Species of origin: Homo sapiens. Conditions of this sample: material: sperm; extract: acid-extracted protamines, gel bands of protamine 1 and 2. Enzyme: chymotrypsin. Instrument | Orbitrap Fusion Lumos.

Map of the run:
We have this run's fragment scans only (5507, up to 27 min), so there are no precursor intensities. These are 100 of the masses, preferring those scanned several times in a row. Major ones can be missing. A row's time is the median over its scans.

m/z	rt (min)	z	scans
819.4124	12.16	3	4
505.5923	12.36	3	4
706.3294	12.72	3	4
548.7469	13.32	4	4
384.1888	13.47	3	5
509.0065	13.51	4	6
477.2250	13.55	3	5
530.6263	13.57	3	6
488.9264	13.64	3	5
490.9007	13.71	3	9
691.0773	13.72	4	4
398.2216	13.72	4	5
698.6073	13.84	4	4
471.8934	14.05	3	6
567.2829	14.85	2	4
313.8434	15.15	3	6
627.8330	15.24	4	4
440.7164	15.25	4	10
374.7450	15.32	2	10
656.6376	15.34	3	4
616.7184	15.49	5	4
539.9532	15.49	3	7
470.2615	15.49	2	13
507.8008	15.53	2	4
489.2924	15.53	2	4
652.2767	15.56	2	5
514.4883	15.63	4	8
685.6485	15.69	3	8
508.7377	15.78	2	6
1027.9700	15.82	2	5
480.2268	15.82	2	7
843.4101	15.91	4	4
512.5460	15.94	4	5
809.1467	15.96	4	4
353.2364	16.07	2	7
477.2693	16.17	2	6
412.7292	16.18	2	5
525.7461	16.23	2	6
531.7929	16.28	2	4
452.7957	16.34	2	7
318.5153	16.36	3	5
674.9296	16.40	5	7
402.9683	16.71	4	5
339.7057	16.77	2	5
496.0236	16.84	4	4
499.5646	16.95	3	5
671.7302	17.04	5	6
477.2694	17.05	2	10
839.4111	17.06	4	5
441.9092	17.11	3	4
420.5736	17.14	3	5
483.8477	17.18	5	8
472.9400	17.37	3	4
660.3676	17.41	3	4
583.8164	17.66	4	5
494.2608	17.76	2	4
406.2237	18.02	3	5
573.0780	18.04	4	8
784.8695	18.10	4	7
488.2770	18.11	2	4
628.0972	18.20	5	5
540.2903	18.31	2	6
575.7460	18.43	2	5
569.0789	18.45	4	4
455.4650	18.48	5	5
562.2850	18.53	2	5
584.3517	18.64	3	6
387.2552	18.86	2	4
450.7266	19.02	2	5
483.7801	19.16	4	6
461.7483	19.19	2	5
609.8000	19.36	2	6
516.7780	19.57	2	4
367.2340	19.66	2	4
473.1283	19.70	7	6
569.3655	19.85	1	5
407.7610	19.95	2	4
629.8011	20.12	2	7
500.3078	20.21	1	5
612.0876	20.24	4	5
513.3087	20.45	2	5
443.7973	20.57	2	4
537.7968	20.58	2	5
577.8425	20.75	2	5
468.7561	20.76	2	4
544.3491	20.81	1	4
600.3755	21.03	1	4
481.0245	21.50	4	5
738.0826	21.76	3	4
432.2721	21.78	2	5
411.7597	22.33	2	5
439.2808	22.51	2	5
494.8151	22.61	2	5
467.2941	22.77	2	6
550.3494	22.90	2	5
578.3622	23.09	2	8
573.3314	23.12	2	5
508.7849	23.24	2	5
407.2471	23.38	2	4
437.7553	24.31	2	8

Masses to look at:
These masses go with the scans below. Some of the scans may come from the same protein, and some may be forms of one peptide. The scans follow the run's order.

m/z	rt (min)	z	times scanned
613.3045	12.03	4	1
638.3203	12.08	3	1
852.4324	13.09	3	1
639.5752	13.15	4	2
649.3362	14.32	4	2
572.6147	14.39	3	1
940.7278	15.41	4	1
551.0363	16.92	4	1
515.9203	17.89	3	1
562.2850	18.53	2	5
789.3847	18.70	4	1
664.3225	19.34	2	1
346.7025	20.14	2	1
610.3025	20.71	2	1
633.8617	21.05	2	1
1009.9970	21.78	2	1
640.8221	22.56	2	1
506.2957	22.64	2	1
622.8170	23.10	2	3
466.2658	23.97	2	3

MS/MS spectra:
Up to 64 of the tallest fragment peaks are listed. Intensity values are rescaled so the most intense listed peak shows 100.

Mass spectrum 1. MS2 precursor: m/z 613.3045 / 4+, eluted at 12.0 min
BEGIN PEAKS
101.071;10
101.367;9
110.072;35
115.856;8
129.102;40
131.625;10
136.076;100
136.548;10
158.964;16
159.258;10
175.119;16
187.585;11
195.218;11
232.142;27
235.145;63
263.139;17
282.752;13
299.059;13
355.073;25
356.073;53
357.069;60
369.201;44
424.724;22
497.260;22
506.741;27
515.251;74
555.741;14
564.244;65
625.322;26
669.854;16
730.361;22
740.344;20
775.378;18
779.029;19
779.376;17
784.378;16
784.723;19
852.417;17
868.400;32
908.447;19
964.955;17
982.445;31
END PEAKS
Candidate: VYNKNQHQTKNLNQDQQHGR
Confidence in the match: 99%
Source protein: Semenogelin-1 (SEMG1, P04279)
Interpreted peaks:
BEGIN PEAKS
101.071;10 imm Q
101.367;9 ?
110.072;35 imm H
115.856;8 ?
129.102;40 ?
131.625;10 ?
136.076;100 imm Y
136.548;10 ?
158.964;16 ?
159.258;10 ?
175.119;16 y1
187.585;11 ?
195.218;11 ?
232.142;27 y2
235.145;63 a2
263.139;17 b2
282.752;13 ?
299.059;13 ?
355.073;25 ?
356.073;53 ?
357.069;60 ?
369.201;44 y3
424.724;22 ?
497.260;22 y4
506.741;27 ?
515.251;74 ?
555.741;14 ?
564.244;65 ?
625.322;26 y5
669.854;16 ?
730.361;22 b6-NH3
740.344;20 y6
775.378;18 y13-NH3++
779.029;19 ?
779.376;17 ?
784.378;16 y19+++
784.723;19 ?
852.417;17 y14++
868.400;32 y7
908.447;19 ?
964.955;17 y16-NH3++
982.445;31 y8
END PEAKS

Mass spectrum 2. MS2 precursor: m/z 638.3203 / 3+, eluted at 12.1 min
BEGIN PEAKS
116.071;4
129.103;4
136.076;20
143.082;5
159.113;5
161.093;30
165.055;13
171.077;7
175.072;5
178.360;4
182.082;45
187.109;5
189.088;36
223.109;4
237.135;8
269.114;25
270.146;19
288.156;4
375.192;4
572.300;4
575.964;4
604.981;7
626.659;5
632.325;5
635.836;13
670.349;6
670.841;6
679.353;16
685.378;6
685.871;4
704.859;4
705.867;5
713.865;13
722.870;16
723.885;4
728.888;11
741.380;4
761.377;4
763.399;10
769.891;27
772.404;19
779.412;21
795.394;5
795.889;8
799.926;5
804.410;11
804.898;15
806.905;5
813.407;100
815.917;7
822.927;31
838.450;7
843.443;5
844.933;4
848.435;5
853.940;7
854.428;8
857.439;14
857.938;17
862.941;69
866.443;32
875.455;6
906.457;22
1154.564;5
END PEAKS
Candidate: TSVSGAQKGRKQGGSQSSY
Confidence in the match: 99%
Source protein: Semenogelin-1 (SEMG1, P04279)
Interpreted peaks:
BEGIN PEAKS
116.071;4 ?
129.103;4 ?
136.076;20 imm Y
143.082;5 ?
159.113;5 internal SV-CO
161.093;30 a2
165.055;13 ?
171.077;7 b2-H2O
175.072;5 internal SS
178.360;4 ?
182.082;45 y1
187.109;5 internal SV
189.088;36 b2
223.109;4 ?
237.135;8 ?
269.114;25 y2
270.146;19 b3-H2O
288.156;4 b3
375.192;4 b4
572.300;4 ?
575.964;4 ?
604.981;7 ?
626.659;5 ?
632.325;5 prec-H2O+++
635.836;13 ?
670.349;6 ?
670.841;6 ?
679.353;16 ?
685.378;6 ?
685.871;4 ?
704.859;4 ?
705.867;5 y13++
713.865;13 ?
722.870;16 ?
723.885;4 ?
728.888;11 ?
741.380;4 y14++
761.377;4 y15-NH3++
763.399;10 ?
769.891;27 y15++
772.404;19 ?
779.412;21 b16++
795.394;5 ?
795.889;8 ?
799.926;5 ?
804.410;11 ?
804.898;15 y16-NH3++
806.905;5 ?
813.407;100 y16++
815.917;7 ?
822.927;31 b17++
838.450;7 ?
843.443;5 ?
844.933;4 ?
848.435;5 ?
853.940;7 y17-H2O++
854.428;8 y17-NH3++
857.439;14 b18-H2O++
857.938;17 b18-NH3++
862.941;69 y17++
866.443;32 b18++
875.455;6 ?
906.457;22 y18++
1154.564;5 y11
END PEAKS

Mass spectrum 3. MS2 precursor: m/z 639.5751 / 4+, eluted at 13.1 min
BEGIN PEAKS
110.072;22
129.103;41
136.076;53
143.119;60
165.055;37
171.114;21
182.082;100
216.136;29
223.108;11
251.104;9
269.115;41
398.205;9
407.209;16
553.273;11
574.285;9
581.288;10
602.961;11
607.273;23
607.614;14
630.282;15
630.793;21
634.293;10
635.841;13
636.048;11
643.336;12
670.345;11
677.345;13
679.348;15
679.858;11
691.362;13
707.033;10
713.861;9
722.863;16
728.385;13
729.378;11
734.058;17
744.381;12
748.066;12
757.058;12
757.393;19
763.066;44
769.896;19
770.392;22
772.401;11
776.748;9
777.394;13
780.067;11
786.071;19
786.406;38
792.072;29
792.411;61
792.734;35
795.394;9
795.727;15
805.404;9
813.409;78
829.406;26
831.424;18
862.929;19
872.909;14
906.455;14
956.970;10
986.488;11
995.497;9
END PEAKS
Relative to scan 2, this peptide measures about 642.33 Da heavier. Recurring here: scan 2's y1, y2, y15++, y16++, y17++ and y18++. Shifted by that mass: that scan's b2 to 831.424 (b8 here).
Candidate: GLSKEQTSVSGAQKGRKQGGSQSSY
Confidence in the match: 90%
Source protein: Semenogelin-1 (SEMG1, P04279)
Interpreted peaks:
BEGIN PEAKS
110.072;22 ?
129.103;41 ?
136.076;53 imm Y
143.119;60 a2
165.055;37 ?
171.114;21 b2
182.082;100 y1
216.136;29 internal SK
223.108;11 ?
251.104;9 y2-H2O
269.115;41 y2
398.205;9 ?
407.209;16 b8-H2O++
553.273;11 ?
574.285;9 ?
581.288;10 ?
602.961;11 ?
607.273;23 ?
607.614;14 ?
630.282;15 ?
630.793;21 ?
634.293;10 ?
635.841;13 ?
636.048;11 ?
643.336;12 b6
670.345;11 ?
677.345;13 ?
679.348;15 ?
679.858;11 ?
691.362;13 b21+++
707.033;10 ?
713.861;9 ?
722.863;16 ?
728.385;13 ?
729.378;11 ?
734.058;17 b22+++
744.381;12 b7
748.066;12 ?
757.058;12 ?
757.393;19 ?
763.066;44 b23+++
769.896;19 y15++
770.392;22 y15++ iso1
772.401;11 ?
776.748;9 ?
777.394;13 ?
780.067;11 ?
786.071;19 ?
786.406;38 ?
792.072;29 b24+++
792.411;61 b24+++ iso1
792.734;35 ?
795.394;9 ?
795.727;15 y23+++
805.404;9 ?
813.409;78 y16++
829.406;26 ?
831.424;18 b8
862.929;19 y17++
872.909;14 ?
906.455;14 y18++
956.970;10 y19++
986.488;11 ?
995.497;9 ?
END PEAKS

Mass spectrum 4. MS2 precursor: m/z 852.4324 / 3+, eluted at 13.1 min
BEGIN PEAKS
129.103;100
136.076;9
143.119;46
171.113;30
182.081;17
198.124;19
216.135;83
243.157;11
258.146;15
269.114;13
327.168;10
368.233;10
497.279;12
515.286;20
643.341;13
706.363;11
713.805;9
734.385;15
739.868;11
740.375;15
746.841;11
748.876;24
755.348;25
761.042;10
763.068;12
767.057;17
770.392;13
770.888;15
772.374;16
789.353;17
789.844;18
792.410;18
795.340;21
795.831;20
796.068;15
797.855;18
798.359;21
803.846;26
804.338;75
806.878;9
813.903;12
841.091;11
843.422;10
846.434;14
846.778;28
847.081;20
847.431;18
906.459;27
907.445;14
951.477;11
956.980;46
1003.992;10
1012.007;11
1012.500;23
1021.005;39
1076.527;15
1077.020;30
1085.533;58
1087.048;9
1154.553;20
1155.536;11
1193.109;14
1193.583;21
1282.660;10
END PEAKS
Same neutral mass as scan 3, in a different charge state and at about the same time. The peaks in common include scan 3's b2, b6, y1, y2, y18++ and y19++.
Candidate: GLSKEQTSVSGAQKGRKQGGSQSSY
Confidence in the match: 90%
Source protein: Semenogelin-1 (SEMG1, P04279)
Interpreted peaks:
BEGIN PEAKS
129.103;100 ?
136.076;9 imm Y
143.119;46 a2
171.113;30 b2
182.081;17 y1
198.124;19 ?
216.135;83 ?
243.157;11 ?
258.146;15 b3
269.114;13 y2
327.168;10 ?
368.233;10 b4-H2O
497.279;12 b5-H2O
515.286;20 b5
643.341;13 b6
706.363;11 ?
713.805;9 ?
734.385;15 ?
739.868;11 ?
740.375;15 ?
746.841;11 ?
748.876;24 ?
755.348;25 ?
761.042;10 ?
763.068;12 ?
767.057;17 ?
770.392;13 ?
770.888;15 ?
772.374;16 ?
789.353;17 ?
789.844;18 ?
792.410;18 ?
795.340;21 y8-H2O
795.831;20 ?
796.068;15 ?
797.855;18 ?
798.359;21 ?
803.846;26 ?
804.338;75 ?
806.878;9 ?
813.903;12 ?
841.091;11 ?
843.422;10 ?
846.434;14 prec-H2O+++
846.778;28 ?
847.081;20 ?
847.431;18 ?
906.459;27 y18++
907.445;14 ?
951.477;11 ?
956.980;46 y19++
1003.992;10 ?
1012.007;11 y20-H2O++
1012.500;23 y20-NH3++
1021.005;39 y20++
1076.527;15 y21-H2O++
1077.020;30 y21-NH3++
1085.533;58 y21++
1087.048;9 ?
1154.553;20 y11
1155.536;11 ?
1193.109;14 y23++
1193.583;21 ?
1282.660;10 y12
END PEAKS

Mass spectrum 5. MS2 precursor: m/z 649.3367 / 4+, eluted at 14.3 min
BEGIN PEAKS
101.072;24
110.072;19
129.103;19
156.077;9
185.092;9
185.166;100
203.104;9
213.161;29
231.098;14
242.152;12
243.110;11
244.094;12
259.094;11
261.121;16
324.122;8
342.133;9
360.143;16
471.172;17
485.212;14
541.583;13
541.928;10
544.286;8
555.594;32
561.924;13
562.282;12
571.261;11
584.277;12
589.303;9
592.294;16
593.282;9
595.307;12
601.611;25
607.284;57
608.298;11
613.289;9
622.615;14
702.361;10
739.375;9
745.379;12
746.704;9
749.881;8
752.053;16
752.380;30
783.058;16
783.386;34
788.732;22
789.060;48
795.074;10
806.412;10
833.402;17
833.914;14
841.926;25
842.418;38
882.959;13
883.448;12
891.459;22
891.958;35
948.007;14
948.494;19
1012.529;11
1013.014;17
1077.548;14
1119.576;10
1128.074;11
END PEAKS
Candidate: VLQTEELVANKQQRETKNSHQN
Confidence in the match: 90%
Source protein: Semenogelin-1 (SEMG1, P04279)
Interpreted peaks:
BEGIN PEAKS
101.072;24 imm Q
110.072;19 imm H
129.103;19 ?
156.077;9 ?
185.092;9 ?
185.166;100 a2
203.104;9 ?
213.161;29 b2
231.098;14 ?
242.152;12 ?
243.110;11 y4++
244.094;12 y2-NH3
259.094;11 ?
261.121;16 y2
324.122;8 ?
342.133;9 internal TEE-H2O
360.143;16 internal TEE
471.172;17 ?
485.212;14 y4
541.583;13 ?
541.928;10 ?
544.286;8 ?
555.594;32 ?
561.924;13 ?
562.282;12 ?
571.261;11 ?
584.277;12 ?
589.303;9 ?
592.294;16 ?
593.282;9 ?
595.307;12 ?
601.611;25 ?
607.284;57 ?
608.298;11 ?
613.289;9 ?
622.615;14 ?
702.361;10 ?
739.375;9 ?
745.379;12 ?
746.704;9 ?
749.881;8 ?
752.053;16 y19+++
752.380;30 ?
783.058;16 ?
783.386;34 ?
788.732;22 ?
789.060;48 ?
795.074;10 ?
806.412;10 y13++
833.402;17 y14-NH3++
833.914;14 ?
841.926;25 y14++
842.418;38 ?
882.959;13 y15-NH3++
883.448;12 ?
891.459;22 y15++
891.958;35 y15++ iso1
948.007;14 y16++
948.494;19 ?
1012.529;11 y17++
1013.014;17 ?
1077.548;14 ?
1119.576;10 ?
1128.074;11 ?
END PEAKS

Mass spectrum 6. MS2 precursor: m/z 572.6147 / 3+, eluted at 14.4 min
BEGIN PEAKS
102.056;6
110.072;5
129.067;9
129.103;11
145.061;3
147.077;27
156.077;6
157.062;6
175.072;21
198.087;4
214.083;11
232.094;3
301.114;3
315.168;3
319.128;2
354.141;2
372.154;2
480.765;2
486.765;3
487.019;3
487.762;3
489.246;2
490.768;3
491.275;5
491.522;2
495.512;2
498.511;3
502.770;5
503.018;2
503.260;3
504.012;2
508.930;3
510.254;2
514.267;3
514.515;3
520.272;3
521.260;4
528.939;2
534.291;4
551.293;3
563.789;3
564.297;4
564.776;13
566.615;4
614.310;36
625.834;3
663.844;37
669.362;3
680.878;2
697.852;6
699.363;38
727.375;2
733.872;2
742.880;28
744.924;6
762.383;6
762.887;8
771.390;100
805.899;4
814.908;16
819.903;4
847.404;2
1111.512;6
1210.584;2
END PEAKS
Candidate: SSGSAVVSGGSRRSTSSF
Confidence in the match: 90%
Source protein: Keratin, type II cytoskeletal 2 epidermal (KRT2, P35908) (or a close relative), a common contaminant
Interpreted peaks:
BEGIN PEAKS
102.056;6 ?
110.072;5 ?
129.067;9 ?
129.103;11 ?
145.061;3 internal SG
147.077;27 a2
156.077;6 ?
157.062;6 b2-H2O
175.072;21 b2
198.087;4 ?
214.083;11 b3-H2O
232.094;3 b3
301.114;3 b4-H2O
315.168;3 internal GSAV
319.128;2 b4
354.141;2 ?
372.154;2 b5-H2O
480.765;2 ?
486.765;3 ?
487.019;3 ?
487.762;3 ?
489.246;2 ?
490.768;3 ?
491.275;5 ?
491.522;2 ?
495.512;2 ?
498.511;3 ?
502.770;5 ?
503.018;2 ?
503.260;3 ?
504.012;2 ?
508.930;3 ?
510.254;2 ?
514.267;3 ?
514.515;3 ?
520.272;3 ?
521.260;4 y10++
528.939;2 ?
534.291;4 ?
551.293;3 ?
563.789;3 ?
564.297;4 ?
564.776;13 y11++
566.615;4 prec-H2O+++
614.310;36 y12++
625.834;3 ?
663.844;37 y13++
669.362;3 ?
680.878;2 ?
697.852;6 ?
699.363;38 y14++
727.375;2 ?
733.872;2 y15-H2O++
742.880;28 y15++
744.924;6 ?
762.383;6 y16-H2O++
762.887;8 y16-H2O++ iso1
771.390;100 y16++
805.899;4 y17-H2O++
814.908;16 y17++
819.903;4 ?
847.404;2 ?
1111.512;6 y11-NH3
1210.584;2 y12-NH3
END PEAKS

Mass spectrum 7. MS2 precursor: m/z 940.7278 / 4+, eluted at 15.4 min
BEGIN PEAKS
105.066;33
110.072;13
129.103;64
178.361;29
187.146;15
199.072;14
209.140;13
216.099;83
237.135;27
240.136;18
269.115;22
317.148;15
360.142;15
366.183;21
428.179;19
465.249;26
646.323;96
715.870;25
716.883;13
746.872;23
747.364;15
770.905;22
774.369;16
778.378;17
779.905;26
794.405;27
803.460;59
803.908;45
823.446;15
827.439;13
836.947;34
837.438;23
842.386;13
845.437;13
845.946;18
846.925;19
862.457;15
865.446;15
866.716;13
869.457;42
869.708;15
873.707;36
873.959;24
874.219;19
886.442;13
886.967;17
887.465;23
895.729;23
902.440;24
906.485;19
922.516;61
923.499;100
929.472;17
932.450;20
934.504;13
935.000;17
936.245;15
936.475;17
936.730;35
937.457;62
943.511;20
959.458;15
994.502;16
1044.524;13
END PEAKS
Candidate: SQTEEKAQGKSQKQITIPSQEQEHSQKANKISY via the M+1 peak
Confidence in the match: 90%
Source protein: Semenogelin-1 (SEMG1, P04279)
Interpreted peaks:
BEGIN PEAKS
105.066;33 ?
110.072;13 imm H
129.103;64 ?
178.361;29 ?
187.146;15 ?
199.072;14 b2-NH3
209.140;13 ?
216.099;83 b2
237.135;27 ?
240.136;18 ?
269.115;22 y2
317.148;15 b3
360.142;15 internal TEE
366.183;21 ?
428.179;19 b4-H2O
465.249;26 ?
646.323;96 ?
715.870;25 b13++
716.883;13 ?
746.872;23 ?
747.364;15 ?
770.905;22 b14-H2O++
774.369;16 b7
778.378;17 ?
779.905;26 b14++
794.405;27 ?
803.460;59 ?
803.908;45 ?
823.446;15 ?
827.439;13 b15-H2O++
836.947;34 ?
837.438;23 ?
842.386;13 ?
845.437;13 ?
845.946;18 ?
846.925;19 ?
862.457;15 y22+++
865.446;15 ?
866.716;13 ?
869.457;42 ?
869.708;15 ?
873.707;36 ?
873.959;24 ?
874.219;19 ?
886.442;13 ?
886.967;17 b16++
887.465;23 b16++ iso1
895.729;23 ?
902.440;24 b8
906.485;19 ?
922.516;61 ?
923.499;100 ?
929.472;17 ?
932.450;20 ?
934.504;13 y8-NH3
935.000;17 b17-NH3++
936.245;15 ?
936.475;17 ?
936.730;35 ?
937.457;62 y16++
943.511;20 b17++
959.458;15 b9
994.502;16 ?
1044.524;13 y18++
END PEAKS

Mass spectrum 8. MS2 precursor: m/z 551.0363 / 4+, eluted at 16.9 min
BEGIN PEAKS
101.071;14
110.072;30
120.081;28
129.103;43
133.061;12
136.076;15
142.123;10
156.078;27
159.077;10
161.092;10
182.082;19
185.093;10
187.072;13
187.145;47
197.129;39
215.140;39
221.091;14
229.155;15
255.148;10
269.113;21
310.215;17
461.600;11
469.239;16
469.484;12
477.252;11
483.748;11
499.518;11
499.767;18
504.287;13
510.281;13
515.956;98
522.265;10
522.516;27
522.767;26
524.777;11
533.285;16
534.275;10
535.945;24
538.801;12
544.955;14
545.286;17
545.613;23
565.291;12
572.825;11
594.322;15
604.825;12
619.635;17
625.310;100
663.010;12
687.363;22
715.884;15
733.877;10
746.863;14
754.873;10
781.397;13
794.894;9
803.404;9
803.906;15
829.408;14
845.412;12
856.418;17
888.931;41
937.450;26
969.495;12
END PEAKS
Candidate: ITIPSQEQEHSQKANKISY
Confidence in the match: 90%
Source protein: Semenogelin-1 (SEMG1, P04279)
Interpreted peaks:
BEGIN PEAKS
101.071;14 imm Q
110.072;30 imm H
120.081;28 ?
129.103;43 ?
133.061;12 ?
136.076;15 imm Y
142.123;10 ?
156.078;27 ?
159.077;10 ?
161.092;10 ?
182.082;19 y1
185.093;10 ?
187.072;13 ?
187.145;47 a2
197.129;39 b2-H2O
215.140;39 b2
221.091;14 ?
229.155;15 ?
255.148;10 ?
269.113;21 y2
310.215;17 b3-H2O
461.600;11 ?
469.239;16 ?
469.484;12 ?
477.252;11 ?
483.748;11 ?
499.518;11 ?
499.767;18 ?
504.287;13 ?
510.281;13 ?
515.956;98 ?
522.265;10 ?
522.516;27 ?
522.767;26 y18++++
524.777;11 ?
533.285;16 ?
534.275;10 ?
535.945;24 ?
538.801;12 ?
544.955;14 ?
545.286;17 ?
545.613;23 ?
565.291;12 ?
572.825;11 ?
594.322;15 ?
604.825;12 ?
619.635;17 ?
625.310;100 y16+++
663.010;12 y17+++
687.363;22 ?
715.884;15 ?
733.877;10 ?
746.863;14 ?
754.873;10 ?
781.397;13 y13++
794.894;9 ?
803.404;9 ?
803.906;15 ?
829.408;14 ?
845.412;12 y14++
856.418;17 ?
888.931;41 y15++
937.450;26 y16++
969.495;12 ?
END PEAKS

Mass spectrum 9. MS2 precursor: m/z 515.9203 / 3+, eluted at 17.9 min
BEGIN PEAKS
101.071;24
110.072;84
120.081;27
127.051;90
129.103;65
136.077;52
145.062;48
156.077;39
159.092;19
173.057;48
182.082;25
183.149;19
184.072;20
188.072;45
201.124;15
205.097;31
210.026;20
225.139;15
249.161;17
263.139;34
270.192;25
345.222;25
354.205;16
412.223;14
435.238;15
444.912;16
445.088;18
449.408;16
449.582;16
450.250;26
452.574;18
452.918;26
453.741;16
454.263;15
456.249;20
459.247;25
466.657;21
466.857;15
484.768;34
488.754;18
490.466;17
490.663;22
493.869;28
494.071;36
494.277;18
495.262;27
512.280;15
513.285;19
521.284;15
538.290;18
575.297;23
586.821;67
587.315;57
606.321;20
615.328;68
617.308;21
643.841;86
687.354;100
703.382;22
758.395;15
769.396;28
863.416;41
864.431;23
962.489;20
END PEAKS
Candidate: GDSGGPLVC[+57.0215]KKNGAW
Confidence in the match: 99%
Source protein: Chymotrypsinogen A (P00766, Bos taurus), a common contaminant
Interpreted peaks:
BEGIN PEAKS
101.071;24 ?
110.072;84 ?
120.081;27 ?
127.051;90 ?
129.103;65 ?
136.077;52 ?
145.062;48 a2
156.077;39 ?
159.092;19 imm W
173.057;48 b2
182.082;25 ?
183.149;19 ?
184.072;20 ?
188.072;45 ?
201.124;15 ?
205.097;31 y1
210.026;20 ?
225.139;15 ?
249.161;17 ?
263.139;34 ?
270.192;25 ?
345.222;25 ?
354.205;16 ?
412.223;14 ?
435.238;15 ?
444.912;16 ?
445.088;18 ?
449.408;16 ?
449.582;16 ?
450.250;26 ?
452.574;18 ?
452.918;26 ?
453.741;16 ?
454.263;15 ?
456.249;20 ?
459.247;25 ?
466.657;21 ?
466.857;15 ?
484.768;34 ?
488.754;18 ?
490.466;17 ?
490.663;22 ?
493.869;28 ?
494.071;36 ?
494.277;18 ?
495.262;27 ?
512.280;15 ?
513.285;19 ?
521.284;15 ?
538.290;18 y9++
575.297;23 y5
586.821;67 y10++
587.315;57 ?
606.321;20 ?
615.328;68 y11++
617.308;21 ?
643.841;86 y12++
687.354;100 y13++
703.382;22 y6
758.395;15 ?
769.396;28 ?
863.416;41 y7
864.431;23 ?
962.489;20 y8
END PEAKS

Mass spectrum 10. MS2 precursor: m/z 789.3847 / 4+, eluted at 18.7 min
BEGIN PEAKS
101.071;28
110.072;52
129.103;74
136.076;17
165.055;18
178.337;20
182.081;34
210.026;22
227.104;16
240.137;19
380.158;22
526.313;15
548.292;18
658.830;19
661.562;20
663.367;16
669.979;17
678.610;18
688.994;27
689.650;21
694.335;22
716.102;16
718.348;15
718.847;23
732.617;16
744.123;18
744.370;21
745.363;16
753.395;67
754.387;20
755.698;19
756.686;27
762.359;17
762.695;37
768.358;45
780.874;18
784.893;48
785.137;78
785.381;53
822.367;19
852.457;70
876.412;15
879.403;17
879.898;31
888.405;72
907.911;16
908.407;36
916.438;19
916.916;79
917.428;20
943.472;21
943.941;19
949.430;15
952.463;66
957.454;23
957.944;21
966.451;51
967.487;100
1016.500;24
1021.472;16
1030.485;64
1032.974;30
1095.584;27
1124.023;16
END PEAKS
Candidate: QSSSTEERRLHYGEN[+0.9840]GVQKDVSQRSIY
Confidence in the match: 75%
Other contenders: Q[+0.9840]SSSTEERRLHYGENGVQKDVSQRSIY (prob. 10%)
Source protein: Semenogelin-1 (SEMG1, P04279)
Interpreted peaks (best match):
BEGIN PEAKS
101.071;28 a1
110.072;52 imm H
129.103;74 ?
136.076;17 imm Y
165.055;18 ?
178.337;20 ?
182.081;34 y1
210.026;22 ?
227.104;16 ?
240.137;19 ?
380.158;22 ?
526.313;15 ?
548.292;18 y9++
658.830;19 ?
661.562;20 ?
663.367;16 ?
669.979;17 ?
678.610;18 ?
688.994;27 ?
689.650;21 ?
694.335;22 ?
716.102;16 ?
718.348;15 ?
718.847;23 ?
732.617;16 ?
744.123;18 ?
744.370;21 ?
745.363;16 ?
753.395;67 y6
754.387;20 ?
755.698;19 ?
756.686;27 ?
762.359;17 ?
762.695;37 ?
768.358;45 b20+++
780.874;18 ?
784.893;48 prec-H2O++++
785.137;78 prec-NH3++++
785.381;53 ?
822.367;19 b14-NH3++
852.457;70 y7
876.412;15 ?
879.403;17 b15-H2O++
879.898;31 b15-NH3++
888.405;72 b15++
907.911;16 b16-H2O++
908.407;36 b16-NH3++
916.438;19 ?
916.916;79 b16++
917.428;20 ?
943.472;21 ?
943.941;19 ?
949.430;15 ?
952.463;66 ?
957.454;23 b17-H2O++
957.944;21 b17-NH3++
966.451;51 b17++
967.487;100 y8
1016.500;24 ?
1021.472;16 b18-H2O++
1030.485;64 b18++
1032.974;30 ?
1095.584;27 y9
1124.023;16 ?
END PEAKS

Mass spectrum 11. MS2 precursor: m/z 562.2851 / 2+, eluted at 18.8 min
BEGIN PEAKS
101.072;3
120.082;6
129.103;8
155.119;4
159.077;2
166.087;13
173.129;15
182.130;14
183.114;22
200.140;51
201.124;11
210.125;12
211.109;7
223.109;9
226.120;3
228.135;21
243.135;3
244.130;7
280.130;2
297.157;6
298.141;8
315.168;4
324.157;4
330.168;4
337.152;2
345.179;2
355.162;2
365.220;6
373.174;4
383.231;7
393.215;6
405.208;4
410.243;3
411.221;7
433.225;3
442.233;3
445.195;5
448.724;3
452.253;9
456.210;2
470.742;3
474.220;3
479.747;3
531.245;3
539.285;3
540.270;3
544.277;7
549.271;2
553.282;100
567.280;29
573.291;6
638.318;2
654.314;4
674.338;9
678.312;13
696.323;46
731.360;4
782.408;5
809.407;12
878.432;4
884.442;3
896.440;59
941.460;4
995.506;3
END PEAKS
Candidate: QVSLQ[+0.9840]DKTGF
Confidence in the match: 99%
Source protein: Chymotrypsinogen A (P00766, Bos taurus) (or a close relative), a common contaminant
Interpreted peaks:
BEGIN PEAKS
101.072;3 a1
120.082;6 imm F
129.103;8 ?
155.119;4 ?
159.077;2 internal TG
166.087;13 y1
173.129;15 internal SL-CO
182.130;14 ?
183.114;22 internal SL-H2O
200.140;51 a2
201.124;11 internal SL
210.125;12 b2-H2O
211.109;7 b2-NH3
223.109;9 y2
226.120;3 ?
228.135;21 b2
243.135;3 internal LQ[+0.9840]
244.130;7 internal DK
280.130;2 ?
297.157;6 b3-H2O
298.141;8 b3-NH3
315.168;4 b3
324.157;4 y3
330.168;4 internal SLQ[+0.9840]
337.152;2 ?
345.179;2 internal DKT
355.162;2 ?
365.220;6 ?
373.174;4 internal Q[+0.9840]DK
383.231;7 ?
393.215;6 ?
405.208;4 y7++
410.243;3 b4-H2O
411.221;7 ?
433.225;3 ?
442.233;3 b8-H2O++
445.195;5 internal SLQ[+0.9840]D
448.724;3 y8++
452.253;9 y4
456.210;2 ?
470.742;3 b9-H2O++
474.220;3 internal Q[+0.9840]DKT
479.747;3 b9++
531.245;3 ?
539.285;3 b5-H2O
540.270;3 b5-NH3
544.277;7 ?
549.271;2 y5-H2O
553.282;100 prec-H2O++
567.280;29 y5
573.291;6 ?
638.318;2 ?
654.314;4 b6-H2O
674.338;9 ?
678.312;13 y6-H2O
696.323;46 y6
731.360;4 ?
782.408;5 b7-H2O
809.407;12 y7
878.432;4 y8-H2O
884.442;3 b8-NH3
896.440;59 y8
941.460;4 b9-NH3
995.506;3 y9
END PEAKS

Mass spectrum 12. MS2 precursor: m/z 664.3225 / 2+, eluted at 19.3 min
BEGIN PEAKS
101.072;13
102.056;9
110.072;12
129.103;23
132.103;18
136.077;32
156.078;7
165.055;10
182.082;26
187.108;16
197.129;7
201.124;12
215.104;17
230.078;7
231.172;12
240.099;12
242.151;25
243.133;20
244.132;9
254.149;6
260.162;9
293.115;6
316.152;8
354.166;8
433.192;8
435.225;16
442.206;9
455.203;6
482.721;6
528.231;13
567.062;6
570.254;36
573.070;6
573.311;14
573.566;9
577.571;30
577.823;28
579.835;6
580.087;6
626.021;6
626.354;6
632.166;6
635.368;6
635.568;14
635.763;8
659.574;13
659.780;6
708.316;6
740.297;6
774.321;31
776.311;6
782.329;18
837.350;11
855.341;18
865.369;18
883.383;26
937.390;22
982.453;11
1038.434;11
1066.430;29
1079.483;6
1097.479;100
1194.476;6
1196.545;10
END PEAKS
Candidate: KNPDDPDTVDVI
Confidence in the match: 99%
Source protein: Filaggrin-2 (FLG2, Q5D862), a common contaminant
Interpreted peaks:
BEGIN PEAKS
101.072;13 ?
102.056;9 ?
110.072;12 ?
129.103;23 ?
132.103;18 y1
136.077;32 ?
156.078;7 ?
165.055;10 ?
182.082;26 ?
187.108;16 ?
197.129;7 ?
201.124;12 ?
215.104;17 ?
230.078;7 ?
231.172;12 y2
240.099;12 ?
242.151;25 ?
243.133;20 ?
244.132;9 ?
254.149;6 ?
260.162;9 ?
293.115;6 ?
316.152;8 internal DTV
354.166;8 ?
433.192;8 b8-H2O++
435.225;16 ?
442.206;9 ?
455.203;6 ?
482.721;6 b9-H2O++
528.231;13 internal PDTVD
567.062;6 ?
570.254;36 b5
573.070;6 ?
573.311;14 ?
573.566;9 ?
577.571;30 ?
577.823;28 ?
579.835;6 ?
580.087;6 ?
626.021;6 ?
626.354;6 ?
632.166;6 ?
635.368;6 ?
635.568;14 ?
635.763;8 ?
659.574;13 ?
659.780;6 ?
708.316;6 ?
740.297;6 ?
774.321;31 ?
776.311;6 ?
782.329;18 b7
837.350;11 ?
855.341;18 ?
865.369;18 b8-H2O
883.383;26 b8
937.390;22 ?
982.453;11 b9
1038.434;11 ?
1066.430;29 ?
1079.483;6 ?
1097.479;100 b10
1194.476;6 ?
1196.545;10 b11
END PEAKS

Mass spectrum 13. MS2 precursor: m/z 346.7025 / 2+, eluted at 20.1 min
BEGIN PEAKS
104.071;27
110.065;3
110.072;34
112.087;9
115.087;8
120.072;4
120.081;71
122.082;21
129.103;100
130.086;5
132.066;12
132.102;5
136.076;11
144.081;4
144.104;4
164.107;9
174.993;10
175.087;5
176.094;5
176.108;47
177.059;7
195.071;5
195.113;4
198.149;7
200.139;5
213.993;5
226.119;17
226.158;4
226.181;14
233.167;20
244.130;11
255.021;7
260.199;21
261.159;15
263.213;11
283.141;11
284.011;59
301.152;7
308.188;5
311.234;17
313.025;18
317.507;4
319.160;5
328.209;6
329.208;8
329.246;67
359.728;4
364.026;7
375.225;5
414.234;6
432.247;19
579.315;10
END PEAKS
Candidate: no peptide assigned

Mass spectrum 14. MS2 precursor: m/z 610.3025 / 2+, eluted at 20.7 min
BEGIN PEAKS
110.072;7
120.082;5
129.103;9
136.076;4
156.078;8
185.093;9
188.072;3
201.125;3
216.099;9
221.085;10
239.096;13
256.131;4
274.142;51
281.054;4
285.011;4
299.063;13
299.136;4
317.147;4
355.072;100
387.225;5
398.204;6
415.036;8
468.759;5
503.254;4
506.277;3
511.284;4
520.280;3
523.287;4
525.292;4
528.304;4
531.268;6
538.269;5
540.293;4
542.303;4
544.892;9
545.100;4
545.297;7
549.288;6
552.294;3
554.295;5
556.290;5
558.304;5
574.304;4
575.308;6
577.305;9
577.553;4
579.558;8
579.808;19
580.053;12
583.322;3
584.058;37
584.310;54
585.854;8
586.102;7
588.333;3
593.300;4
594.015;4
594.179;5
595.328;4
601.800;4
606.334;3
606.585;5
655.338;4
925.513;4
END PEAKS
Candidate: SQTVSAVC[+57.0215]LPSA
Confidence in the match: 85%
Source protein: Chymotrypsinogen A (P00766, Bos taurus) (or a close relative), a common contaminant
Interpreted peaks:
BEGIN PEAKS
110.072;7 ?
120.082;5 ?
129.103;9 ?
136.076;4 ?
156.078;8 ?
185.093;9 ?
188.072;3 ?
201.125;3 ?
216.099;9 b2
221.085;10 ?
239.096;13 ?
256.131;4 y3-H2O
274.142;51 y3
281.054;4 ?
285.011;4 ?
299.063;13 ?
299.136;4 b3-H2O
317.147;4 b3
355.072;100 ?
387.225;5 y4
398.204;6 b4-H2O
415.036;8 ?
468.759;5 ?
503.254;4 b5
506.277;3 ?
511.284;4 ?
520.280;3 ?
523.287;4 ?
525.292;4 ?
528.304;4 ?
531.268;6 ?
538.269;5 ?
540.293;4 ?
542.303;4 ?
544.892;9 ?
545.100;4 ?
545.297;7 ?
549.288;6 ?
552.294;3 ?
554.295;5 ?
556.290;5 ?
558.304;5 ?
574.304;4 ?
575.308;6 ?
577.305;9 ?
577.553;4 ?
579.558;8 ?
579.808;19 ?
580.053;12 ?
583.322;3 ?
584.058;37 ?
584.310;54 ?
585.854;8 ?
586.102;7 ?
588.333;3 ?
593.300;4 ?
594.015;4 ?
594.179;5 ?
595.328;4 ?
601.800;4 ?
606.334;3 ?
606.585;5 ?
655.338;4 b7-H2O
925.513;4 ?
END PEAKS

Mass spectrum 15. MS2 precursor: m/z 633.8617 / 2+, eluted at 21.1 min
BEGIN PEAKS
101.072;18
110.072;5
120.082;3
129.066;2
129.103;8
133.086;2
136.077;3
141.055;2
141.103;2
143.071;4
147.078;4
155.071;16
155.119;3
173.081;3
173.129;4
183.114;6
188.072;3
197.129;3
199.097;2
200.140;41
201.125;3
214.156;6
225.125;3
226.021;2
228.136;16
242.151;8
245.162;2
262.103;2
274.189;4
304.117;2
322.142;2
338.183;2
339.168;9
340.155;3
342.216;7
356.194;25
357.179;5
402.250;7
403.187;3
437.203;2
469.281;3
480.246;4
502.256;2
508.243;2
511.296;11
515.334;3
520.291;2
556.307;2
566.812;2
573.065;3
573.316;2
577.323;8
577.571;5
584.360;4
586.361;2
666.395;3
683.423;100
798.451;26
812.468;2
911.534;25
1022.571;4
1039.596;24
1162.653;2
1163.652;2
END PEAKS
Candidate: NLQIDPAIQRV
Confidence in the match: 99%
Source protein: Keratin, type II cytoskeletal 6B (KRT6B, P04259) (or a close relative), a common contaminant
Interpreted peaks:
BEGIN PEAKS
101.072;18 imm Q
110.072;5 ?
120.082;3 ?
129.066;2 ?
129.103;8 ?
133.086;2 ?
136.077;3 ?
141.055;2 ?
141.103;2 ?
143.071;4 ?
147.078;4 ?
155.071;16 ?
155.119;3 ?
173.081;3 ?
173.129;4 ?
183.114;6 ?
188.072;3 ?
197.129;3 ?
199.097;2 ?
200.140;41 a2
201.125;3 ?
214.156;6 internal LQ-CO
225.125;3 ?
226.021;2 ?
228.136;16 b2
242.151;8 internal LQ
245.162;2 ?
262.103;2 ?
274.189;4 y2
304.117;2 ?
322.142;2 ?
338.183;2 b3-H2O
339.168;9 b3-NH3
340.155;3 ?
342.216;7 y6++
356.194;25 b3
357.179;5 internal QID
402.250;7 y3
403.187;3 ?
437.203;2 ?
469.281;3 b4
480.246;4 ?
502.256;2 ?
508.243;2 ?
511.296;11 y9-H2O++
515.334;3 y4
520.291;2 ?
556.307;2 ?
566.812;2 b10-NH3++
573.065;3 ?
573.316;2 ?
577.323;8 ?
577.571;5 ?
584.360;4 ?
586.361;2 ?
666.395;3 y6-NH3
683.423;100 y6
798.451;26 y7
812.468;2 ?
911.534;25 y8
1022.571;4 y9-NH3
1039.596;24 y9
1162.653;2 ?
1163.652;2 ?
END PEAKS

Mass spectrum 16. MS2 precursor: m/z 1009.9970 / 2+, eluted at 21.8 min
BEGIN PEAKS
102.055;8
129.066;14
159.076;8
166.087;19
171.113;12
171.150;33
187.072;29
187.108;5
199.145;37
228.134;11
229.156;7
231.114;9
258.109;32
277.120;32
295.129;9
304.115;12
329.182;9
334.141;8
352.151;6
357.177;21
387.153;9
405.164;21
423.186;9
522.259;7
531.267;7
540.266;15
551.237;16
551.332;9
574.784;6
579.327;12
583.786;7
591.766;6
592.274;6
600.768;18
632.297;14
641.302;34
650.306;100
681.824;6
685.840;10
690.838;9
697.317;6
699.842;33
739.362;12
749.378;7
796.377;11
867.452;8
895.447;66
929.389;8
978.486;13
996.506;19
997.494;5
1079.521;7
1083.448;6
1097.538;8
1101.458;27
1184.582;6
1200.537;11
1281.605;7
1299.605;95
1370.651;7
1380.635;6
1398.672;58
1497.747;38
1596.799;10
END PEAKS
Candidate: VVTAAHC[+57.0215]GVTTSDVVVAGEF
Confidence in the match: 99%
Source protein: Chymotrypsinogen A (P00766, Bos taurus), a common contaminant
Interpreted peaks:
BEGIN PEAKS
102.055;8 imm E
129.066;14 internal AG
159.076;8 internal GE-CO
166.087;19 y1
171.113;12 internal VA
171.150;33 a2
187.072;29 internal GE
187.108;5 ?
199.145;37 b2
228.134;11 internal VAG
229.156;7 ?
231.114;9 ?
258.109;32 internal AGE
277.120;32 y2-H2O
295.129;9 y2
304.115;12 internal TSD
329.182;9 ?
334.141;8 y3-H2O
352.151;6 y3
357.177;21 internal VAGE
387.153;9 ?
405.164;21 internal TTSD
423.186;9 y4
522.259;7 y5
531.267;7 ?
540.266;15 b11-H2O++
551.237;16 ?
551.332;9 a6
574.784;6 ?
579.327;12 b6
583.786;7 b12-H2O++
591.766;6 ?
592.274;6 ?
600.768;18 ?
632.297;14 ?
641.302;34 b13-H2O++
650.306;100 b13++
681.824;6 ?
685.840;10 ?
690.838;9 b14-H2O++
697.317;6 ?
699.842;33 b14++
739.362;12 b7
749.378;7 b15++
796.377;11 b8
867.452;8 a9
895.447;66 b9
929.389;8 ?
978.486;13 b10-H2O
996.506;19 b10
997.494;5 ?
1079.521;7 b11-H2O
1083.448;6 ?
1097.538;8 b11
1101.458;27 ?
1184.582;6 b12
1200.537;11 ?
1281.605;7 b13-H2O
1299.605;95 b13
1370.651;7 ?
1380.635;6 ?
1398.672;58 b14
1497.747;38 b15
1596.799;10 b16
END PEAKS

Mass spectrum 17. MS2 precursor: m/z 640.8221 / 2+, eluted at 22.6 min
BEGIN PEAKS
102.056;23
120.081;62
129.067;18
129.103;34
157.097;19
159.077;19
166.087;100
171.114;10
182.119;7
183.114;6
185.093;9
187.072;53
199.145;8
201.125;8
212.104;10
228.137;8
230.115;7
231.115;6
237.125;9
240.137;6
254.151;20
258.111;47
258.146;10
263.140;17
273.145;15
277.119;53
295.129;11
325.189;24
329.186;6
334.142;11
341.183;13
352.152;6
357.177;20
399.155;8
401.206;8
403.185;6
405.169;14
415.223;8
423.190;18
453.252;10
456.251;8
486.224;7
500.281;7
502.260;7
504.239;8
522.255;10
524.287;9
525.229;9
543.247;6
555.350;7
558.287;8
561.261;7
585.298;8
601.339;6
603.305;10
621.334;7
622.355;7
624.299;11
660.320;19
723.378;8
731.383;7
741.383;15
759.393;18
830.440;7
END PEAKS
Compared with scan 16, the neutral mass is about 738.35 Da lighter. Shared peaks include scan 16's y1, y2, y3, y4 and y5. Shifted by that mass: scan 16's b9 to 157.097 (b2 here), b13 to 561.261 (b6 here), b14 to 660.320 (b7 here), b15 to 759.393 (b8 here).
Candidate: GVTTSDVVVAGEF
Confidence in the match: 99%
Source protein: Chymotrypsinogen A (P00766, Bos taurus), a common contaminant
Interpreted peaks:
BEGIN PEAKS
102.056;23 imm E
120.081;62 imm F
129.067;18 internal AG
129.103;34 a2
157.097;19 b2
159.077;19 internal GE-CO
166.087;100 y1
171.114;10 internal VA
182.119;7 ?
183.114;6 internal VT-H2O
185.093;9 ?
187.072;53 internal GE
199.145;8 internal VV
201.125;8 internal VT
212.104;10 ?
228.137;8 internal VAG
230.115;7 ?
231.115;6 ?
237.125;9 ?
240.137;6 b3-H2O
254.151;20 ?
258.111;47 internal AGE
258.146;10 b3
263.140;17 ?
273.145;15 ?
277.119;53 y2-H2O
295.129;11 y2
325.189;24 ?
329.186;6 ?
334.142;11 y3-H2O
341.183;13 b4-H2O
352.152;6 y3
357.177;20 internal VAGE
399.155;8 ?
401.206;8 internal SDVV
403.185;6 internal TSDV
405.169;14 y4-H2O
415.223;8 ?
423.190;18 y4
453.252;10 ?
456.251;8 ?
486.224;7 ?
500.281;7 ?
502.260;7 ?
504.239;8 y5-H2O
522.255;10 y5
524.287;9 ?
525.229;9 ?
543.247;6 b6-H2O
555.350;7 ?
558.287;8 ?
561.261;7 b6
585.298;8 ?
601.339;6 ?
603.305;10 y6-H2O
621.334;7 y6
622.355;7 ?
624.299;11 ?
660.320;19 b7
723.378;8 ?
731.383;7 ?
741.383;15 b8-H2O
759.393;18 b8
830.440;7 ?
END PEAKS

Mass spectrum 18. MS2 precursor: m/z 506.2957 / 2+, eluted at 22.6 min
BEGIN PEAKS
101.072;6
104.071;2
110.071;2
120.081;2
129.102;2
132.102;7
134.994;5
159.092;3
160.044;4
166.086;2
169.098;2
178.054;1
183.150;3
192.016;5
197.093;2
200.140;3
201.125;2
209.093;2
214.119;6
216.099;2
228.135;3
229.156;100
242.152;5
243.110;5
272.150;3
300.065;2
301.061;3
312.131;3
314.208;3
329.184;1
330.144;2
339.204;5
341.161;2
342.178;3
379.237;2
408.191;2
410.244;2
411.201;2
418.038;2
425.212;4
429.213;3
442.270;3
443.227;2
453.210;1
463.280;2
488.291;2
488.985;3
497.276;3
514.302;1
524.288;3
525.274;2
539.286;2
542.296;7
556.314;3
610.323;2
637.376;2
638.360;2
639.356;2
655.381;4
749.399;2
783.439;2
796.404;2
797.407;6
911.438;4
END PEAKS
Candidate: VNQSLLQPL
Confidence in the match: 99%
Source protein: Keratin, type II cytoskeletal 2 epidermal (KRT2, P35908) (or a close relative), a common contaminant
Interpreted peaks:
BEGIN PEAKS
101.072;6 imm Q
104.071;2 ?
110.071;2 ?
120.081;2 ?
129.102;2 ?
132.102;7 y1
134.994;5 ?
159.092;3 ?
160.044;4 ?
166.086;2 ?
169.098;2 ?
178.054;1 ?
183.150;3 ?
192.016;5 ?
197.093;2 b2-NH3
200.140;3 ?
201.125;2 internal SL
209.093;2 ?
214.119;6 b2
216.099;2 internal QS
228.135;3 ?
229.156;100 y2
242.152;5 internal LQ
243.110;5 internal NQ
272.150;3 ?
300.065;2 ?
301.061;3 ?
312.131;3 internal NQS-H2O
314.208;3 internal SLL
329.184;1 internal QSL
330.144;2 internal NQS
339.204;5 y3-H2O
341.161;2 ?
342.178;3 b3
379.237;2 ?
408.191;2 ?
410.244;2 ?
411.201;2 b4-H2O
418.038;2 ?
425.212;4 ?
429.213;3 b4
442.270;3 internal QSLL
443.227;2 internal NQSL
453.210;1 ?
463.280;2 ?
488.291;2 ?
488.985;3 ?
497.276;3 ?
514.302;1 a5
524.288;3 b5-H2O
525.274;2 b5-NH3
539.286;2 ?
542.296;7 b5
556.314;3 ?
610.323;2 ?
637.376;2 b6-H2O
638.360;2 ?
639.356;2 ?
655.381;4 b6
749.399;2 ?
783.439;2 b7
796.404;2 ?
797.407;6 ?
911.438;4 ?
END PEAKS

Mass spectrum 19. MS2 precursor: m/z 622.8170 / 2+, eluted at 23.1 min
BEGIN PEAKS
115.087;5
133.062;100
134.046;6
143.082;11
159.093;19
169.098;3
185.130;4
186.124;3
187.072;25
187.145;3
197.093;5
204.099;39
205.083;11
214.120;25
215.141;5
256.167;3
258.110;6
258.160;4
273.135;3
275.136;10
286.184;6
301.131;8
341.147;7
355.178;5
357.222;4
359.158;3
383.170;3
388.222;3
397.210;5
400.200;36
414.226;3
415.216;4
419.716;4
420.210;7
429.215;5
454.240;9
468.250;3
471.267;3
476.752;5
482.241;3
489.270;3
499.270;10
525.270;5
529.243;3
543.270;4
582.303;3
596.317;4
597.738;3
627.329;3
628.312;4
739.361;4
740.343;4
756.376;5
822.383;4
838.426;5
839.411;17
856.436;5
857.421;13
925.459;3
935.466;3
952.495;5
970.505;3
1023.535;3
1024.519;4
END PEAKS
Candidate: VNWVQ[+0.9840]QTLAAN
Confidence in the match: 60%
Other contenders: VNWVQQ[+0.9840]TLAAN (prob. 40%)
Source protein: Chymotrypsinogen A (P00766, Bos taurus), a common contaminant
Interpreted peaks (best match):
BEGIN PEAKS
115.087;5 internal AA-CO
133.062;100 y1
134.046;6 ?
143.082;11 internal AA
159.093;19 imm W
169.098;3 ?
185.130;4 internal LA
186.124;3 a2
187.072;25 y2-NH3
187.145;3 internal TL-CO
197.093;5 b2-NH3
204.099;39 y2
205.083;11 ?
214.120;25 b2
215.141;5 internal TL
256.167;3 internal LAA
258.110;6 y3-NH3
258.160;4 ?
273.135;3 internal NW-CO
275.136;10 y3
286.184;6 ?
301.131;8 internal NW
341.147;7 internal Q[+0.9840]QT-H2O
355.178;5 ?
357.222;4 ?
359.158;3 internal Q[+0.9840]QT
383.170;3 b3-NH3
388.222;3 y4
397.210;5 ?
400.200;36 b3
414.226;3 ?
415.216;4 ?
419.716;4 ?
420.210;7 ?
429.215;5 ?
454.240;9 ?
468.250;3 ?
471.267;3 ?
476.752;5 ?
482.241;3 b4-NH3
489.270;3 y5
499.270;10 b4
525.270;5 ?
529.243;3 internal NWVQ[+0.9840]
543.270;4 ?
582.303;3 ?
596.317;4 ?
597.738;3 ?
627.329;3 ?
628.312;4 b5
739.361;4 ?
740.343;4 ?
756.376;5 b6
822.383;4 ?
838.426;5 ?
839.411;17 b7-H2O
856.436;5 ?
857.421;13 b7
925.459;3 ?
935.466;3 ?
952.495;5 b8-H2O
970.505;3 b8
1023.535;3 b9-H2O
1024.519;4 b9-NH3
END PEAKS

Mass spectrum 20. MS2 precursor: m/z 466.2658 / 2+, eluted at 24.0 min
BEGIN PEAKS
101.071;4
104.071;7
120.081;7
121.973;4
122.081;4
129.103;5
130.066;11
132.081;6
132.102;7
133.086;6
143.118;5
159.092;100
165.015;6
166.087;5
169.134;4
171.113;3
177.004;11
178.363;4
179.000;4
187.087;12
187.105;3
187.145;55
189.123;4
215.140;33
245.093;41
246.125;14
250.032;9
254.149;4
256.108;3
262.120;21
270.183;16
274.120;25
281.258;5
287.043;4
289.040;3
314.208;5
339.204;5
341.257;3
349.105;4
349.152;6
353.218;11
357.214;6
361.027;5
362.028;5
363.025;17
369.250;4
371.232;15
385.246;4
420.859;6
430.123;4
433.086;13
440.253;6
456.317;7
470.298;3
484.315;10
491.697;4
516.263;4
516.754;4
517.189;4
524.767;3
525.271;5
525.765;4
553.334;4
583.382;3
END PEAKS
Candidate: TLVGIVSWG
Confidence in the match: 99%
Source protein: Chymotrypsinogen A (P00766, Bos taurus) (or a close relative), a common contaminant
Interpreted peaks:
BEGIN PEAKS
101.071;4 ?
104.071;7 ?
120.081;7 ?
121.973;4 ?
122.081;4 ?
129.103;5 ?
130.066;11 ?
132.081;6 ?
132.102;7 ?
133.086;6 ?
143.118;5 internal GI-CO
159.092;100 imm W
165.015;6 ?
166.087;5 ?
169.134;4 ?
171.113;3 internal GI
177.004;11 ?
178.363;4 ?
179.000;4 ?
187.087;12 ?
187.105;3 ?
187.145;55 a2
189.123;4 ?
215.140;33 b2
245.093;41 ?
246.125;14 internal SW-CO
250.032;9 ?
254.149;4 ?
256.108;3 internal SW-H2O
262.120;21 y2
270.183;16 internal LVG
274.120;25 internal SW
281.258;5 ?
287.043;4 ?
289.040;3 ?
314.208;5 b3
339.204;5 ?
341.257;3 ?
349.105;4 ?
349.152;6 y3
353.218;11 b4-H2O
357.214;6 internal GIVS
361.027;5 ?
362.028;5 ?
363.025;17 ?
369.250;4 internal VGIV
371.232;15 b4
385.246;4 ?
420.859;6 ?
430.123;4 ?
433.086;13 ?
440.253;6 ?
456.317;7 a5
470.298;3 ?
484.315;10 b5
491.697;4 ?
516.263;4 ?
516.754;4 ?
517.189;4 ?
524.767;3 ?
525.271;5 ?
525.765;4 ?
553.334;4 ?
583.382;3 b6
END PEAKS

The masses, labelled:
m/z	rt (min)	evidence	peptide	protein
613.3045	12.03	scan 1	VYNKNQHQTKNLNQDQQHGR	SEMG1
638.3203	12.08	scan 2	TSVSGAQKGRKQGGSQSSY	SEMG1
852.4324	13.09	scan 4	GLSKEQTSVSGAQKGRKQGGSQSSY	SEMG1
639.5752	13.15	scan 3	GLSKEQTSVSGAQKGRKQGGSQSSY	SEMG1
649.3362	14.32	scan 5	VLQTEELVANKQQRETKNSHQN	SEMG1
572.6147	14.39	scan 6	SSGSAVVSGGSRRSTSSF	KRT2 (or a close relative), a contaminant
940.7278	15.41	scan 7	SQTEEKAQGKSQKQITIPSQEQEHSQKANKISY via the M+1 peak	SEMG1
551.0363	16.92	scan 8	ITIPSQEQEHSQKANKISY	SEMG1
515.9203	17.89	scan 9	GDSGGPLVC[+57.0215]KKNGAW	Chymotrypsinogen A (P00766) of Bos taurus, a contaminant
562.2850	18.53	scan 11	QVSLQ[+0.9840]DKTGF	Chymotrypsinogen A (P00766) of Bos taurus (or a close relative), a contaminant
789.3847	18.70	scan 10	QSSSTEERRLHYGEN[+0.9840]GVQKDVSQRSIY (site uncertain)	SEMG1
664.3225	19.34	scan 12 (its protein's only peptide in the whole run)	KNPDDPDTVDVI	FLG2, a contaminant (rests on one peptide)
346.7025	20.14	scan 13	not assigned	-
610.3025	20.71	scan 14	SQTVSAVC[+57.0215]LPSA	Chymotrypsinogen A (P00766) of Bos taurus (or a close relative), a contaminant
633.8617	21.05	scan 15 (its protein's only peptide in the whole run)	NLQIDPAIQRV	KRT6B (or a close relative), a contaminant (rests on one peptide)
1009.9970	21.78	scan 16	VVTAAHC[+57.0215]GVTTSDVVVAGEF	Chymotrypsinogen A (P00766) of Bos taurus, a contaminant
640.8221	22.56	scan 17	GVTTSDVVVAGEF	Chymotrypsinogen A (P00766) of Bos taurus, a contaminant
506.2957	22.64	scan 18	VNQSLLQPL	KRT2 (or a close relative), a contaminant
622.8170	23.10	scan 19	VNWVQ[+0.9840]QTLAAN (site uncertain)	Chymotrypsinogen A (P00766) of Bos taurus, a contaminant
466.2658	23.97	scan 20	TLVGIVSWG	Chymotrypsinogen A (P00766) of Bos taurus (or a close relative), a contaminant

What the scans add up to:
- Scans 1, 2, 3, 4, 5, 7, 8 and 10: 7 peptides of Semenogelin-1 (SEMG1, P04279). These scans cover residues 170-216, 262-281 and 316-375 of its 462 residues.
- Scans 6 and 18: 2 peptides of Keratin, type II cytoskeletal 2 epidermal (KRT2, P35908), a common contaminant. These scans cover residues 23-40 and 155-163 of its 639 residues. 1 of the peptides could also come from a close relative.
- Scans 9, 11, 14, 16, 17, 19 and 20: 7 peptides of Chymotrypsinogen A (P00766, Bos taurus), a common contaminant. These scans cover residues 30-39, 52-71, 115-126, 193-216 and 235-245 of its 245 residues. 3 of the peptides could also come from a close relative.